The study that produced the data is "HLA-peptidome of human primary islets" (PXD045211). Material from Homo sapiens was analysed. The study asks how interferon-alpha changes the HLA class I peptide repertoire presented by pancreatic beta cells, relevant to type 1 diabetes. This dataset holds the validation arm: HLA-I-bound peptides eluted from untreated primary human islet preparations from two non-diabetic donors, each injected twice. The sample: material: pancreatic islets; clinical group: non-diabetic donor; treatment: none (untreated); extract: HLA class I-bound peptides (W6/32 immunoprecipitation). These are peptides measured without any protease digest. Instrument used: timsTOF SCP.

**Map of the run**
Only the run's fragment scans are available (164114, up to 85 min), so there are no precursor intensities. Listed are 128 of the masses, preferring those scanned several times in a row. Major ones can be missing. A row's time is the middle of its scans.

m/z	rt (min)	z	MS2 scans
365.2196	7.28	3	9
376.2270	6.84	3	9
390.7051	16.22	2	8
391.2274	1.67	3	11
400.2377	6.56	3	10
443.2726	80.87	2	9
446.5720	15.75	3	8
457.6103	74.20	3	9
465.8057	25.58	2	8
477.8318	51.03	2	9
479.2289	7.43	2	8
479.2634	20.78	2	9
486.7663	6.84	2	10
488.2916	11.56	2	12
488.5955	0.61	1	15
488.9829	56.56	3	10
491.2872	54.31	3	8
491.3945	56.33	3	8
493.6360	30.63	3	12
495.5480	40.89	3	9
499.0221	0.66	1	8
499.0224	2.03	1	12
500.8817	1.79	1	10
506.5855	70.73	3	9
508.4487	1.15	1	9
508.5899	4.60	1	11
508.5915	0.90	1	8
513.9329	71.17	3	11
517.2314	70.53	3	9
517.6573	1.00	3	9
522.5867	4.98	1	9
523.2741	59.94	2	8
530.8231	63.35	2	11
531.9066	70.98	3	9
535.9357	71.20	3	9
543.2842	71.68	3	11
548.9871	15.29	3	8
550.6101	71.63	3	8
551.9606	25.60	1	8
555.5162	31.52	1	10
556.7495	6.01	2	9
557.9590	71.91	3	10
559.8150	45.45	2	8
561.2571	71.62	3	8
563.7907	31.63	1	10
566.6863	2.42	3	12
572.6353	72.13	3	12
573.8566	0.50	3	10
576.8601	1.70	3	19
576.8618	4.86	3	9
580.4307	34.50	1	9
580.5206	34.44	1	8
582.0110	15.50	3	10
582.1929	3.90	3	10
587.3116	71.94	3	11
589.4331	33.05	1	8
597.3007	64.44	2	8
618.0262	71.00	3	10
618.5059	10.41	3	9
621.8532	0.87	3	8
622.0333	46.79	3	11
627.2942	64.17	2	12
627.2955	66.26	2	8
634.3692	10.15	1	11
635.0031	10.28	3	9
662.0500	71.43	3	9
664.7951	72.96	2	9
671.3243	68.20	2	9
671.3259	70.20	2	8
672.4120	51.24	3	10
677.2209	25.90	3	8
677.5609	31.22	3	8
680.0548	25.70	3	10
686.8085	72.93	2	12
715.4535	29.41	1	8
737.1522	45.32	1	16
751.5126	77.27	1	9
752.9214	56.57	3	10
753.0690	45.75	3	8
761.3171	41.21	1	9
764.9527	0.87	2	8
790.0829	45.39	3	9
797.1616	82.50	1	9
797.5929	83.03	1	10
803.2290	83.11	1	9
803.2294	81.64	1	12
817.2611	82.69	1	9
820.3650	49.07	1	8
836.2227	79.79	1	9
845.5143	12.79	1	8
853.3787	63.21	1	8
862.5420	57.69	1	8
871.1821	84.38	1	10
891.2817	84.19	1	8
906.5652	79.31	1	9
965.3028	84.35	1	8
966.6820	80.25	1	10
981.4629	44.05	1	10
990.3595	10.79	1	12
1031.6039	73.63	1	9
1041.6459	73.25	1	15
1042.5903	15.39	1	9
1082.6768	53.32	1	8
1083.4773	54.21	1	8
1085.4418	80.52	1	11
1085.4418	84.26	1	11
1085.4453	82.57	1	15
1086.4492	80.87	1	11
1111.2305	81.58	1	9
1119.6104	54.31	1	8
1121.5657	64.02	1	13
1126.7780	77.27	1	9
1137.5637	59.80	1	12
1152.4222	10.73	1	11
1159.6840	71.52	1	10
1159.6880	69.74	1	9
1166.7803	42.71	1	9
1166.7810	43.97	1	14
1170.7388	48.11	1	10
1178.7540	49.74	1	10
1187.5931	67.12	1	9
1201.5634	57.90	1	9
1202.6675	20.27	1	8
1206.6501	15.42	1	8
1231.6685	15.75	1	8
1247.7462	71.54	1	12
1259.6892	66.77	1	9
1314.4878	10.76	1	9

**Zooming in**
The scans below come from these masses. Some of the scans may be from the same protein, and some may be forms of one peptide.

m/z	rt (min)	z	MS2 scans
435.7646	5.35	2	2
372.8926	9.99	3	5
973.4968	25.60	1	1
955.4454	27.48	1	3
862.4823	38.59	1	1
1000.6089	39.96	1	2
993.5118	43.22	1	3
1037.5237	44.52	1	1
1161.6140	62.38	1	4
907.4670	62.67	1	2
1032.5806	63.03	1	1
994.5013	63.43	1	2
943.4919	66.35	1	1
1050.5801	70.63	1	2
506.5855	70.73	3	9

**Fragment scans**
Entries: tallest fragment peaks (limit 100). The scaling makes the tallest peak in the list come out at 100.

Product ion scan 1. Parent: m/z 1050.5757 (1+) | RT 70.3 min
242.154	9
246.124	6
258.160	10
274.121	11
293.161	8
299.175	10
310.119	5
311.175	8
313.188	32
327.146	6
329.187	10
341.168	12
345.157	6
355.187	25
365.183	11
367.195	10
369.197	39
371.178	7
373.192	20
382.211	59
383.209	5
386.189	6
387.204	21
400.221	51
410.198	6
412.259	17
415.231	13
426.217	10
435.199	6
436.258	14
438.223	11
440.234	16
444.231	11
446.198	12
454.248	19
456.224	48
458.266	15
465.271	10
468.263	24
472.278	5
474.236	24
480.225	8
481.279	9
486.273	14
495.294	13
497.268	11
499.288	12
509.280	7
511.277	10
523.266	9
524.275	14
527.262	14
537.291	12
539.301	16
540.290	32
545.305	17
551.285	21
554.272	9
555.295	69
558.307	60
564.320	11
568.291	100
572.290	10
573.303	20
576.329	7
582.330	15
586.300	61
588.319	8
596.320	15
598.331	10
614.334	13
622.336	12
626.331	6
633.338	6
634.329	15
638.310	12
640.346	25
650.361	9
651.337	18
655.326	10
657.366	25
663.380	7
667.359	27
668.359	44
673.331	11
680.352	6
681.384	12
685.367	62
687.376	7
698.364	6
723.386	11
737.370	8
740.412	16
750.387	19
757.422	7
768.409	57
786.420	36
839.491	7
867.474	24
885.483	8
Top candidate: AQISWVTVF (99%)
From: Very-long-chain enoyl-CoA reductase (TECR, Q9NZ01)
Peak annotations:
b5-H2O: 568.291
b6: 685.367
b5: 586.300
a5: 558.307
b4-H2O: 382.211
b7-H2O: 768.409
b4: 400.221
int(ISW-H2O): 369.197
b7: 786.420
b3: 313.188
b6-H2O: 667.359
a6: 657.366
int(SWVT): 474.236
b8-H2O: 867.474
int(ISW): 387.204
int(SWV): 373.192
int(ISWV): 486.273
int(QIS): 329.187
y4: 465.271
b8: 885.483
int(QIS-H2O): 311.175
y5-H2O: 633.338
b4-H2O 13C: 383.209

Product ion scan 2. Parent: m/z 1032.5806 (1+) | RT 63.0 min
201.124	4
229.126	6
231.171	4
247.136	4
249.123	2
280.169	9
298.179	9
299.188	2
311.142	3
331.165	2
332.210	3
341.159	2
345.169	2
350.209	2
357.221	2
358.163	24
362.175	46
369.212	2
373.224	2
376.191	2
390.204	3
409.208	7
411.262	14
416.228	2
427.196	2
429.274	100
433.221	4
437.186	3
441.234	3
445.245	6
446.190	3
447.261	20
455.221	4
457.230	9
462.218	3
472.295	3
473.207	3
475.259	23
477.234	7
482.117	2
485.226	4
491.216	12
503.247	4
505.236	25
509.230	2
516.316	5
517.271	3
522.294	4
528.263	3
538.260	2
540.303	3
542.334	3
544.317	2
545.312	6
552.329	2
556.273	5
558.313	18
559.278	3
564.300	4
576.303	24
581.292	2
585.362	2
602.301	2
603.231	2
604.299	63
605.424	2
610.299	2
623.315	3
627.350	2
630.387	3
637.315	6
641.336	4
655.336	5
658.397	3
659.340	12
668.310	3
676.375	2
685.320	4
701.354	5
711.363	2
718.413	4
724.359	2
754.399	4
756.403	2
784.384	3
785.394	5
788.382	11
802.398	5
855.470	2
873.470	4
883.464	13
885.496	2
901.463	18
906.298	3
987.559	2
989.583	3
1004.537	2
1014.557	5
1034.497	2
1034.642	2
Top candidate: FVDLEPTVI (99%)
From: Tubulin alpha-1A chain (TUBA1A, Q71U36) (or a close relative)
Peak annotations:
y4: 429.274
b5: 604.299
b3: 362.175
int(DLE): 358.163
a5: 576.303
b4: 475.259
a4: 447.261
b8: 901.463
y5: 558.313
y4-H2O: 411.262
b8-H2O: 883.464
int(VDLE): 457.230
int(PTV-H2O): 280.169
int(PTV): 298.179
b7: 802.398
b6: 701.354
precursor-H2O: 1014.557
int(DLEP): 455.221
y2: 231.171
int(TV): 201.124
a8: 873.470
b7-H2O: 784.384
y3: 332.210
y5-H2O: 540.303
int(LEPT): 441.234
int(PTV) 13C: 299.188
y8: 885.496

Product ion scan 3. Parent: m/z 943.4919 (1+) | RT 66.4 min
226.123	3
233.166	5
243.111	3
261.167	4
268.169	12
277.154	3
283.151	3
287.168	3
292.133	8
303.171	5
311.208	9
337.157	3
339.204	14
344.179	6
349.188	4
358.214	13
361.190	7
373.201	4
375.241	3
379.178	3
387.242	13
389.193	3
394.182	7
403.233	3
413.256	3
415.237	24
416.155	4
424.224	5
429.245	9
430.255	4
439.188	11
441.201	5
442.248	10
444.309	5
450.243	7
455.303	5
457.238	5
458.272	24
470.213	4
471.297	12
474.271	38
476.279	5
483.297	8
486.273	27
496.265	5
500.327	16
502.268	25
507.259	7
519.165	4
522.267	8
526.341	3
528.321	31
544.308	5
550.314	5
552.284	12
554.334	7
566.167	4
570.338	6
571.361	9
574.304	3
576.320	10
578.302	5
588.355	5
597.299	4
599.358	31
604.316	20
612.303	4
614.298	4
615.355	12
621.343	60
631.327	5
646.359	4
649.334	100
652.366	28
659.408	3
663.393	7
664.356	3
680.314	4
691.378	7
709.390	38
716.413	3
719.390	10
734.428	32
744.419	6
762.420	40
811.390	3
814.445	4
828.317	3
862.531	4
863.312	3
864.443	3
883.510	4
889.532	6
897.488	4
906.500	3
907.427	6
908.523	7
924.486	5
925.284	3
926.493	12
Top candidate: YAGPLFIY (99%)
From: Very-long-chain enoyl-CoA reductase (TECR, Q9NZ01)
Peak annotations:
b6: 649.334
a6: 621.343
b7: 762.420
a5: 474.271
y6: 709.390
a7: 734.428
y5: 652.366
b5: 502.268
int(GPLF): 415.237
int(AGPL): 339.204
int(PLF): 358.214
int(PLFI): 471.297
int(GPL): 268.169
precursor-NH3: 926.493
y3: 442.248
b3: 292.133
a4: 361.190
b7-H2O: 744.419
y3-H2O: 424.224
b6-H2O: 631.327
int(AGP): 226.123
b4: 389.193
y2-H2O: 277.154

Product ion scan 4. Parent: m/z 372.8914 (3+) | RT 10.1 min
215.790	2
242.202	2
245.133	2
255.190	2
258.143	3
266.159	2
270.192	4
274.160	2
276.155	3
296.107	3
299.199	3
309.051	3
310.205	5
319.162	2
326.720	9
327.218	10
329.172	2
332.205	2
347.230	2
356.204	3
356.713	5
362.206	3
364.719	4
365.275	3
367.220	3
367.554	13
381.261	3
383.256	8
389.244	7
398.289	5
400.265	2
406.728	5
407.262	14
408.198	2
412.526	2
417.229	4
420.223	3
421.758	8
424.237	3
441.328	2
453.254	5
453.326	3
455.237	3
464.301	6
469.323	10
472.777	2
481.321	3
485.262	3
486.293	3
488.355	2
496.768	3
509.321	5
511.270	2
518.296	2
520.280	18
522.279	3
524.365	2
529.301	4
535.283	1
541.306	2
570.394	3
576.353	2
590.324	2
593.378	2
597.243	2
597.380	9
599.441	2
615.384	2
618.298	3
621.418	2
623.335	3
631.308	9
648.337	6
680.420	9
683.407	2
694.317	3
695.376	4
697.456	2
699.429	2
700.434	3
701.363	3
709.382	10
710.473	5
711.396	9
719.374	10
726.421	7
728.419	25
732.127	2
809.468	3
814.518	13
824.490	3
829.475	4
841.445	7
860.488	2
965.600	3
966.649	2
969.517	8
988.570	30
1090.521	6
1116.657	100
Top candidate: RLKAQMIEK (99%)
From: Spectrin alpha chain, non-erythrocytic 1 (SPTAN1, Q13813)
Peak annotations:
precursor: 1116.657
b6: 728.419
y4: 520.280
b4: 469.323
y6: 719.374
y5-NH3: 631.308
b6-NH3: 711.396
b5: 597.380
y3: 389.244
y5: 648.337
b3: 398.289
b2: 270.192
b6 2+: 364.719
y2: 276.155
b6-NH3 2+: 356.204
a6: 700.434
y2-H2O: 258.143
b7-NH3: 824.490
b5 2+: 299.199
precursor-NH3 3+: 367.220
y6-H2O: 701.363
y7 2+: 424.237
b3-NH3: 381.261
a4: 441.328
a2: 242.202

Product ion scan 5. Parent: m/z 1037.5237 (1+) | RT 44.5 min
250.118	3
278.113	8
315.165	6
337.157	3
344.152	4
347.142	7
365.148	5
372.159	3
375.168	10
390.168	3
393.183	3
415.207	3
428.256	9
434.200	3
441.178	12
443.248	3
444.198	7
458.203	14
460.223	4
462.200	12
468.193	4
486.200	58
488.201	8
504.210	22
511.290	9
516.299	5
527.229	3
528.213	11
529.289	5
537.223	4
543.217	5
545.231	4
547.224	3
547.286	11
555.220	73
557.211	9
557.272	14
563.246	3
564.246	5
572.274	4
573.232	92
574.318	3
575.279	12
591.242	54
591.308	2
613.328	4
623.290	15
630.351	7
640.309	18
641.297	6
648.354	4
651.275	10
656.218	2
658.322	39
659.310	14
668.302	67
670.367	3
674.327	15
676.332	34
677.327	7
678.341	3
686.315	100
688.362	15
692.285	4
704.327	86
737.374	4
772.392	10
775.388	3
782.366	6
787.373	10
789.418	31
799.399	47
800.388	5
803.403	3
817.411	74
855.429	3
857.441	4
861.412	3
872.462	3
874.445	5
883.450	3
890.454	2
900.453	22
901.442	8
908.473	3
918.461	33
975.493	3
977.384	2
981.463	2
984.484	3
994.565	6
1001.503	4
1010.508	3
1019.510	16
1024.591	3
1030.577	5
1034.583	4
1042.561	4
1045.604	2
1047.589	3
Top candidate: EPYNSILTT (95%)
From: Tubulin alpha-1A chain (TUBA1A, Q71U36) (or a close relative)
Peak annotations:
b6-H2O: 686.315
b5-H2O: 573.232
b6: 704.327
b7: 817.411
b4-H2O: 486.200
b5: 591.242
b7-H2O: 799.399
a6: 676.332
b8: 918.461
a7: 789.418
b4: 504.210
b8-H2O: 900.453
precursor-H2O: 1019.510
int(PYNSIL): 688.362
int(PYNS): 462.200
int(PYNSI): 575.279
int(PYN): 375.168
int(NSIL): 428.256
b8-H2O 13C: 901.442
int(YN): 278.113
a6 13C: 677.327
y6-H2O: 630.351
int(NSI): 315.165
y5-H2O: 516.299
int(YNS): 365.148
b7-NH3: 800.388
y6: 648.354
y8: 908.473
b3: 390.168
a6 13C2: 678.341
int(YN-CO): 250.118
a5: 563.246
a8: 890.454

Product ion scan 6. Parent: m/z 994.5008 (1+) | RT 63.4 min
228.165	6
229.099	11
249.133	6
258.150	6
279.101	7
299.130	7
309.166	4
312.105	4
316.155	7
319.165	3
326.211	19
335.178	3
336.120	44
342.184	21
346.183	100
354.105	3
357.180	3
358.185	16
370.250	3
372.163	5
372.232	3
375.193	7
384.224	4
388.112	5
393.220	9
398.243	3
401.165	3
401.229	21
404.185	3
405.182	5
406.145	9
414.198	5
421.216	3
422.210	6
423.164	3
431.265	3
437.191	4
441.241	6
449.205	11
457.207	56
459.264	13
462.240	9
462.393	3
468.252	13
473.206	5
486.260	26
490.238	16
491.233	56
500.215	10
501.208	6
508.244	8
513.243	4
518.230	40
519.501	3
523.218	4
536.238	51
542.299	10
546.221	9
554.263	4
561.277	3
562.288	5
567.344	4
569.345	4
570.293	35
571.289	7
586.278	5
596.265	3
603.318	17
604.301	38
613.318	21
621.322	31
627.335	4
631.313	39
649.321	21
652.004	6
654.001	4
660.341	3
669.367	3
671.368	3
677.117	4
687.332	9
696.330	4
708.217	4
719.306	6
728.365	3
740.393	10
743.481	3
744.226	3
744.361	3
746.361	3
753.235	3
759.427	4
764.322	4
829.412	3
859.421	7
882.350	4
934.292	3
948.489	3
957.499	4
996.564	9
Top candidate: SLGYDLPMV (99%)
From: Spectrin alpha chain, non-erythrocytic 1 (SPTAN1, Q13813)
Peak annotations:
y3: 346.183
b5: 536.238
int(GYD): 336.120
b5-H2O: 518.230
b6-H2O: 631.313
a6: 621.322
b6: 649.321
int(LPM): 342.184
y4: 459.264
int(LGYD): 449.205
a4: 393.220
a5: 508.244
b8-H2O: 859.421
b3: 258.150
y2: 249.133
b7-H2O: 728.365
b4: 421.216
b7: 746.361

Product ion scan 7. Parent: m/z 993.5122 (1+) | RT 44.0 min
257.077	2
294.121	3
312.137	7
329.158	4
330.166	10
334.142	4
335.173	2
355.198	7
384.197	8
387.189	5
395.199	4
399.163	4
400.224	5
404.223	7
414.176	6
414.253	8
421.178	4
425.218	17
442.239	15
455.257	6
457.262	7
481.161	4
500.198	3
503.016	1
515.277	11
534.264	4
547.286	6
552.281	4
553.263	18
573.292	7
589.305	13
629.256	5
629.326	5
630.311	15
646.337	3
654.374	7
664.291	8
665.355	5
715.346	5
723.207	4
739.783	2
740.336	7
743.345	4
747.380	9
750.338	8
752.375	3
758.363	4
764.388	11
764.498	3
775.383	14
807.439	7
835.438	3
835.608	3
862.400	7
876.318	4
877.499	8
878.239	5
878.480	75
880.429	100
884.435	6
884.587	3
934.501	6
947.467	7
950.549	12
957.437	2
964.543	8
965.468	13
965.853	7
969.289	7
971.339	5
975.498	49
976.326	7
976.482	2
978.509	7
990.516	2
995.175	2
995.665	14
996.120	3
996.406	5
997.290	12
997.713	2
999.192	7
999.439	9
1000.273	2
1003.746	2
Top candidate: DGRIFGESI (95%)
From: Nucleoporin NUP35 (NUP35, Q8NFH5)
Peak annotations:
y8: 878.480
precursor-H2O: 975.498
b4-NH3: 425.218
b4: 442.239
b7: 775.383
b5: 589.305
y3-H2O: 330.166
a7: 747.380
a4: 414.253
b8: 862.400
b6-NH3: 629.326
y6: 665.355
y4-H2O: 387.189
y5-H2O: 534.264
b3: 329.158
y5: 552.281
int(FGE): 334.142
int(FGES): 421.178
b7-NH3: 758.363
b6: 646.337
precursor-NH3: 976.482

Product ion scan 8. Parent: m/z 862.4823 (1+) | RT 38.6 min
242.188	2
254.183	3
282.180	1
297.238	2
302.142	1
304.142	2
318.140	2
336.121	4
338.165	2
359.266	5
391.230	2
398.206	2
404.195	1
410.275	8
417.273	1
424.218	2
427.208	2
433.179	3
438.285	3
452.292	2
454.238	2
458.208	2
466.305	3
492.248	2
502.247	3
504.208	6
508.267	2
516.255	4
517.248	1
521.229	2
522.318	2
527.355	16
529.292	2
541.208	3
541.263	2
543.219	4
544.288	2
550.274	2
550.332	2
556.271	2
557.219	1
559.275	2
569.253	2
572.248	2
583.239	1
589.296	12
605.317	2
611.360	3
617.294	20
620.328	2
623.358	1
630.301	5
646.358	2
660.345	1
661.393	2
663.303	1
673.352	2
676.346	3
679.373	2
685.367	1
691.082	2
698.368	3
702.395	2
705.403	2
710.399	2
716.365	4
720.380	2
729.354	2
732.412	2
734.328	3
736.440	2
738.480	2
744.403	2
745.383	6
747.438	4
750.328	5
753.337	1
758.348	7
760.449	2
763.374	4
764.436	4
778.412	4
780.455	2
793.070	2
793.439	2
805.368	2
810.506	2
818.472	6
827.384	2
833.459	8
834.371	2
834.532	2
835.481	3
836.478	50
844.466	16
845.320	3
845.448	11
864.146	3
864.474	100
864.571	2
Top candidate: DGYPALKV (99%)
From: Protein KIBRA (WWC1, Q8IX03)
Peak annotations:
b6: 617.294
y5: 527.355
precursor-H2O: 844.466
a6: 589.296
precursor-NH3: 845.448
b5: 504.208
b7: 745.383
y3: 359.266
b3: 336.121
y7: 747.438
b4: 433.179

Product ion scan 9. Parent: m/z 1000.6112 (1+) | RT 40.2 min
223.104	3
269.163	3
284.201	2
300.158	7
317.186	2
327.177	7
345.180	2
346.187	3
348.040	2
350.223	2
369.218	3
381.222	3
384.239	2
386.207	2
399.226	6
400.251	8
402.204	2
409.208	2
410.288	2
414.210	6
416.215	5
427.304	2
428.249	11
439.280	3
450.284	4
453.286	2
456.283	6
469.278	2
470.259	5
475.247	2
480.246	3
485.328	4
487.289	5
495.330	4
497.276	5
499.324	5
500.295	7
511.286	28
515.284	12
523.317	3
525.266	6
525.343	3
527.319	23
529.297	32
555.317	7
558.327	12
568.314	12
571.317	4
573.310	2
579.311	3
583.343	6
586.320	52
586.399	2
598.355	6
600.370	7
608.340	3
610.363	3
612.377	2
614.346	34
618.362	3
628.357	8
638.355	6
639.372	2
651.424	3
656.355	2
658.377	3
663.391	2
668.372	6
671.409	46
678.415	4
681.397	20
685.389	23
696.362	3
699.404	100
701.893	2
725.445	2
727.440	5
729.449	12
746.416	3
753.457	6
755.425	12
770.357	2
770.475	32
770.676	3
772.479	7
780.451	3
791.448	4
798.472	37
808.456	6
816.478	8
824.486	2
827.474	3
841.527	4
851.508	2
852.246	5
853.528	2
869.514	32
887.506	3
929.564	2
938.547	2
Top candidate: ALSKEGIVAL (99%)
From: T-complex protein 1 subunit zeta (CCT6A, P40227)
Peak annotations:
b7: 699.404
b6: 586.320
a7: 671.409
b8: 798.472
a8: 770.475
b5: 529.297
b9: 869.514
b5-H2O: 511.286
b7-H2O: 681.397
a6: 558.327
b6-H2O: 568.314
y7: 729.449
int(KEGI): 428.249
y8: 816.478
b4: 400.251
int(EGI): 300.158
y6-H2O: 583.343
int(EGIV): 399.226
b8-H2O: 780.451
b9-H2O: 851.508
y9: 929.564
int(SKEG): 402.204
int(SKE): 345.180
y3-H2O: 284.201

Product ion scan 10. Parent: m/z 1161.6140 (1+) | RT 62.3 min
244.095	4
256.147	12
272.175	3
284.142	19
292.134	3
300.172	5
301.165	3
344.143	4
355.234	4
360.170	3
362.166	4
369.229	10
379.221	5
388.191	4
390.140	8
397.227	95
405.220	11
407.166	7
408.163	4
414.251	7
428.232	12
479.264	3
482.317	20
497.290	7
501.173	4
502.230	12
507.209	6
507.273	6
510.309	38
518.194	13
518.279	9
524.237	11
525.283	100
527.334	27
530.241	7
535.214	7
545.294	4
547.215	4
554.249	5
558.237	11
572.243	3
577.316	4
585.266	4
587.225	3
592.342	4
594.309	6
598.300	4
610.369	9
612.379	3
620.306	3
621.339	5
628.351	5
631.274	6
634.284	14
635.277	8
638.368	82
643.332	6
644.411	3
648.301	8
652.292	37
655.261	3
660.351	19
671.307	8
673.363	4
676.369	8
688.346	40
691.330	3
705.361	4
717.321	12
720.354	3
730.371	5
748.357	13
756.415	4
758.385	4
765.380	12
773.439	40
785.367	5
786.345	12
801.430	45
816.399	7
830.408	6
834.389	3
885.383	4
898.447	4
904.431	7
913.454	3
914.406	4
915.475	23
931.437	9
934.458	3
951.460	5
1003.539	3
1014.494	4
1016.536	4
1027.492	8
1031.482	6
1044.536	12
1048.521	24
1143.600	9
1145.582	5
Top candidate: IPWLQYNEV (99%)
From: E3 ubiquitin-protein ligase Praja-2 (PJA2, O43164)
Peak annotations:
int(PWLQ): 525.283
b3: 397.227
b5: 638.368
b6: 801.430
a6: 773.439
int(PWLQY): 688.346
b4: 510.309
y5: 652.292
y8: 1048.521
b7: 915.475
a4: 482.317
int(PW): 284.142
y5-H2O: 634.284
y6-NH3: 748.357
y6: 765.380
int(PW-CO): 256.147
int(WLQ): 428.232
y4: 524.237
int(LQY): 405.220
a3: 369.229
a5: 610.369
b8-NH3: 1027.492
y5-H2O 13C: 635.277
int(QYNE): 535.214
y4-NH3: 507.209
y8-NH3: 1031.482
b5-NH3: 621.339
int(WL): 300.172
y7: 951.460
int(NE): 244.095
b7-NH3: 898.447
int(WL-CO): 272.175
int(QY): 292.134

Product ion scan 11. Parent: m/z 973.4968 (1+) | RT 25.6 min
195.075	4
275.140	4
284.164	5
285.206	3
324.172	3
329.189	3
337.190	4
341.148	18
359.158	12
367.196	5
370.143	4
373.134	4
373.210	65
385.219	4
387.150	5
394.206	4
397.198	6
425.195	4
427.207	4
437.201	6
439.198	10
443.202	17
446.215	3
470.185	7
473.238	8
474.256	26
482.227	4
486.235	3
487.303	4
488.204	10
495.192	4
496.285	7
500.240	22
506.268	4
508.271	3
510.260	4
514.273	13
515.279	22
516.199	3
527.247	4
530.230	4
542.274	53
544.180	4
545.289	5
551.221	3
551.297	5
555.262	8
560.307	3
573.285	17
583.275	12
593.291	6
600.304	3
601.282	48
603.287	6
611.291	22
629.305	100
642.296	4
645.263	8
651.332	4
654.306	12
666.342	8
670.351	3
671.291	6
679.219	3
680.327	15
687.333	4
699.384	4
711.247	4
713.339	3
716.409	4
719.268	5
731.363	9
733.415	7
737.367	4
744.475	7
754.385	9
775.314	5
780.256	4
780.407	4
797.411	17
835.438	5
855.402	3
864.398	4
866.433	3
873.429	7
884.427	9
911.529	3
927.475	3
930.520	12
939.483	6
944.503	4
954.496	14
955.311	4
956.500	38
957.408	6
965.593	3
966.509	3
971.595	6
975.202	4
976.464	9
Top candidate: IEQETPVSA (95%)
From: ADP-ribosylation factor GTPase-activating protein 2 (ARFGAP2, Q8N6H7)
Peak annotations:
y4: 373.210
b5: 601.282
y5: 474.256
b4: 500.240
int(QET-H2O): 341.148
a5: 573.285
b7: 797.411
b6-H2O: 680.327
b5-H2O: 583.275
int(QET): 359.158
int(EQET): 488.204
b8: 884.427
y7: 731.363
y6: 603.287
int(PVS): 284.164
int(EQE): 387.150
b7-NH3: 780.407
b4-H2O: 482.227
y7-H2O: 713.339
b8-H2O: 866.433
Likely also present: FASHVSPEV (1+, m/z 972.49): b4 443.202, b5 542.274, b6 629.305, y7 754.385, b8 855.402

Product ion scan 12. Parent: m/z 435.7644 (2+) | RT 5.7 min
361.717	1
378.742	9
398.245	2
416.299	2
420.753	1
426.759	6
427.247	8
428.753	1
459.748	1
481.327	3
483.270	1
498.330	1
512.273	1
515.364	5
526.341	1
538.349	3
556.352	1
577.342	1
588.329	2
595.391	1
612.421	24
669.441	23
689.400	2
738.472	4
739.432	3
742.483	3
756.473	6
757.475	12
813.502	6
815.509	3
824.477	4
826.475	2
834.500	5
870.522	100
Top candidate: GGSGPVRKL (99%)
From: Estrogen-related receptor gamma (ESRRG, P62508)
Peak annotations:
precursor: 870.522
y5: 612.421
y6: 669.441
y7 2+: 378.742
precursor-NH3 2+: 427.247
precursor-H2O 2+: 426.759
y7: 756.473
y8: 813.502
y4: 515.364
y7-H2O: 738.472
b8: 739.432
int(PVRK): 481.327
y3: 416.299
y8-H2O 2+: 398.245
y5-NH3: 595.391

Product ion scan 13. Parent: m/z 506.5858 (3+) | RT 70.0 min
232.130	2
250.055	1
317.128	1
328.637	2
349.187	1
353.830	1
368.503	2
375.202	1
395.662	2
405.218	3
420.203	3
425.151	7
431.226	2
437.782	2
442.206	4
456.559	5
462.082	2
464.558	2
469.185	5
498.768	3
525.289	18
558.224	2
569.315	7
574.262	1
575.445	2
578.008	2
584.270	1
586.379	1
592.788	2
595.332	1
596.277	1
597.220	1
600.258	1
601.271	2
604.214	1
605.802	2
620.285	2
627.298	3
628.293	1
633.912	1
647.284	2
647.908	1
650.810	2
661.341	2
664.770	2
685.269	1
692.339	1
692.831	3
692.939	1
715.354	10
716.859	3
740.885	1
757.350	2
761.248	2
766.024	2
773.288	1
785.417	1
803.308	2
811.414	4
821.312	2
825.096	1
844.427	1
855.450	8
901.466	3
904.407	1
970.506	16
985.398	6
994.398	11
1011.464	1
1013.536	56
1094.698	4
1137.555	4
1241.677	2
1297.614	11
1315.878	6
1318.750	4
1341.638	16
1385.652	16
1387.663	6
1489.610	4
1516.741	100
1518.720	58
Top candidate: not identified

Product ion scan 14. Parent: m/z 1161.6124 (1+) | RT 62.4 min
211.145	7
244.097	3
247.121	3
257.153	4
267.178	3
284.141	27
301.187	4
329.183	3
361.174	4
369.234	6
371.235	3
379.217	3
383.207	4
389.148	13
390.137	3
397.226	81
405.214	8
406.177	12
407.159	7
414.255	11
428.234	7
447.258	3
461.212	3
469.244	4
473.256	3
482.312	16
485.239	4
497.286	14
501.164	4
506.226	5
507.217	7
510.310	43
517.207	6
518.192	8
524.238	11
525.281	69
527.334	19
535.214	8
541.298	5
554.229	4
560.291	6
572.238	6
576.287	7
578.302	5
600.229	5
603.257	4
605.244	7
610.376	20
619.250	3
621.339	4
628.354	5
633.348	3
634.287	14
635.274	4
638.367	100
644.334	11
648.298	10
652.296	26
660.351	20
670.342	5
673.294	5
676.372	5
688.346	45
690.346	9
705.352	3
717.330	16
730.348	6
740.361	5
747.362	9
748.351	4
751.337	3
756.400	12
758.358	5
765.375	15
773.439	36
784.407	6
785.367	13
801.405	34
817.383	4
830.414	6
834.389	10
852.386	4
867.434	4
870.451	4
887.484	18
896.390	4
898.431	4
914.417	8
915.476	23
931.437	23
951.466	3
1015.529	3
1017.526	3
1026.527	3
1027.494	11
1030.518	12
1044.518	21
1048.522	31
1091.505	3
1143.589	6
Same precursor as scan 10 and at about the same time. Recurring here: that scan's b4, b5, b7, y4, y5, y6, y7 and y8.
Top candidate: IPWLQYNEV (99%)
From: E3 ubiquitin-protein ligase Praja-2 (PJA2, O43164)
Peak annotations:
b5: 638.367
b3: 397.226
int(PWLQ): 525.281
int(PWLQY): 688.346
b4: 510.310
y8: 1048.522
int(PW): 284.141
y5: 652.296
b7: 915.476
b8: 1044.518
a5: 610.376
a7: 887.484
a4: 482.312
y6: 765.375
y5-H2O: 634.287
int(YNE-H2O): 389.148
int(QYN): 406.177
y8-H2O: 1030.518
y4: 524.238
b8-NH3: 1027.494
y6-H2O: 747.362
int(QYNE): 535.214
int(LQY): 405.214
y4-NH3: 507.217
int(WLQ): 428.234
int(YNE): 407.159
b2: 211.145
precursor-H2O: 1143.589
b6-NH3: 784.407
a3: 369.234
y4-H2O: 506.226
y5-NH3: 635.274
b5-NH3: 621.339
y6-NH3: 748.351
y3: 361.174
int(NE): 244.097
y7: 951.466

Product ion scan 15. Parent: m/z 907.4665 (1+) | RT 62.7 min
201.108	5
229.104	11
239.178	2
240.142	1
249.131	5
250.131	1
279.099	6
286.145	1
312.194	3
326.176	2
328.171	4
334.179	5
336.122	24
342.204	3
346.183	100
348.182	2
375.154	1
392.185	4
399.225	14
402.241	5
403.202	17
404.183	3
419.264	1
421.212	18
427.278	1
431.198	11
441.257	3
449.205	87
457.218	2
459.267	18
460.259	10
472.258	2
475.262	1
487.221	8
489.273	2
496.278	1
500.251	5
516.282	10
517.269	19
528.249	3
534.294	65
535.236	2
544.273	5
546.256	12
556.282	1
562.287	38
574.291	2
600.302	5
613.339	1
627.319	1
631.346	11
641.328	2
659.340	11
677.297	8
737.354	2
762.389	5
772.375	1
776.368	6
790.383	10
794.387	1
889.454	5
Compared with scan 6, this peptide measures about 87.03 Da lighter. Recurring here: that scan's y2, y3 and y4. Shifted by that mass: scan 6's b4 to 334.179 (b3 here), b5 to 449.205 (b4 here), b6 to 562.287 (b5 here), b7 to 659.340 (b6 here).
Top candidate: LGYDLPMV (99%)
From: Spectrin alpha chain, non-erythrocytic 1 (SPTAN1, Q13813)
Peak annotations:
y3: 346.183
b4: 449.205
a5: 534.294
b5: 562.287
int(GYD): 336.122
a4: 421.212
y4: 459.267
int(PM): 229.104
a6: 631.346
b4-H2O: 431.198
b6: 659.340
b7: 790.383
int(YD): 279.099
y7-H2O: 776.368
precursor-H2O: 889.454
b3: 334.179
y2: 249.131
b5-H2O: 544.273
a7: 762.389
int(PM-CO): 201.108
int(YDL): 392.185
y3-H2O: 328.171
y4-H2O: 441.257
y6: 737.354
int(DLP): 326.176
y5: 574.291
int(DLPM): 457.218
b6-H2O: 641.328
y7: 794.387
y5-H2O: 556.282
b7-H2O: 772.375
y2 13C: 250.131

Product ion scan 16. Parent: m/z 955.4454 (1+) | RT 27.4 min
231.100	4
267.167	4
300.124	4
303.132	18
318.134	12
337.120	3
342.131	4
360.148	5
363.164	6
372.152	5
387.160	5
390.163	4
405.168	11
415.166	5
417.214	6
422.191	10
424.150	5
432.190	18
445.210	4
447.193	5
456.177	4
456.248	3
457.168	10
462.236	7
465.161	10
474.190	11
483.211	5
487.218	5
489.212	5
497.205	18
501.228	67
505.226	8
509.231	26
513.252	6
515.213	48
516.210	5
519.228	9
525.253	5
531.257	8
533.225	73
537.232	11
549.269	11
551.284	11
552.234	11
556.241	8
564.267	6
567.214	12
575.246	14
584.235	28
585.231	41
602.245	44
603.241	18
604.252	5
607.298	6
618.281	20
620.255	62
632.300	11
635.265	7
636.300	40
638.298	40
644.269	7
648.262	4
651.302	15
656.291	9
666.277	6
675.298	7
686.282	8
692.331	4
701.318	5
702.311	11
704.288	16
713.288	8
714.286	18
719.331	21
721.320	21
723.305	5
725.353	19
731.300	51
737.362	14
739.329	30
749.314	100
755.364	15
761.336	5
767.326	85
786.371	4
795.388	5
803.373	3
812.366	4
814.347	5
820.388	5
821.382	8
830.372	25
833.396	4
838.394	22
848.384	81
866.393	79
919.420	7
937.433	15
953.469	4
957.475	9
Top candidate: TESSQSFVA (99%)
From: E3 ubiquitin-protein ligase Praja-2 (PJA2, O43164)
Peak annotations:
b7-H2O: 749.314
b7: 767.326
b8-H2O: 848.384
b8: 866.393
b5: 533.225
b6: 620.255
b5-H2O: 515.213
b6-H2O: 602.245
a7: 739.329
a8: 838.394
y7: 725.353
b6-NH3: 603.241
int(SSQ): 303.132
precursor-H2O: 937.433
b3: 318.134
b4: 405.168
y5: 551.284
a5: 505.226
int(QSFV): 462.236
int(QSF): 363.164
b4-H2O: 387.160
b5-H2O 13C: 516.210
b6-NH3 13C: 604.252
b2: 231.100
int(SSQS): 390.163

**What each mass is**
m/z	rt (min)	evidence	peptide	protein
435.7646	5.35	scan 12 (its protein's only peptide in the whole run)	GGSGPVRKL	ESRRG (rests on one peptide)
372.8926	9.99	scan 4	RLKAQMIEK	SPTAN1
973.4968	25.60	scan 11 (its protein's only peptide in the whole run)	IEQETPVSA	ARFGAP2 (rests on one peptide)
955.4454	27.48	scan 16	TESSQSFVA	PJA2
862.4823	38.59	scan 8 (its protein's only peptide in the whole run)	DGYPALKV	WWC1 (rests on one peptide)
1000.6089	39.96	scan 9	ALSKEGIVAL	CCT6A
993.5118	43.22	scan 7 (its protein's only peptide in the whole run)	DGRIFGESI	NUP35 (rests on one peptide)
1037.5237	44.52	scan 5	EPYNSILTT	TUBA1A (or a close relative)
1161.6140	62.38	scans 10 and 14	IPWLQYNEV	PJA2
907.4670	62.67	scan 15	LGYDLPMV	SPTAN1
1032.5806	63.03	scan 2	FVDLEPTVI	TUBA1A (or a close relative)
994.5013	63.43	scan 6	SLGYDLPMV	SPTAN1
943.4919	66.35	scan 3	YAGPLFIY	TECR
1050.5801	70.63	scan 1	AQISWVTVF	TECR
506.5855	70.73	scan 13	likely a PEG-type polymer or detergent, in a series 44.026 Da apart in neutral mass	-

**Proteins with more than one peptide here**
- Scans 1 and 3: 2 peptides of Very-long-chain enoyl-CoA reductase (TECR, Q9NZ01). These scans cover residues 83-91 and 95-102 of its 308 residues.
- Scans 2 and 5: 2 peptides of Tubulin alpha-1A chain (TUBA1A, Q71U36). These scans cover residues 67-75 and 183-191 of its 451 residues. Each could also come from a close relative.
- Scans 4, 6 and 15: 3 peptides of Spectrin alpha chain, non-erythrocytic 1 (SPTAN1, Q13813). These scans cover residues 1535-1543 and 2354-2362 of its 2472 residues.
- Scans 10, 14 and 16: 2 peptides of E3 ubiquitin-protein ligase Praja-2 (PJA2, O43164). These scans cover residues 113-121 and 500-508 of its 708 residues.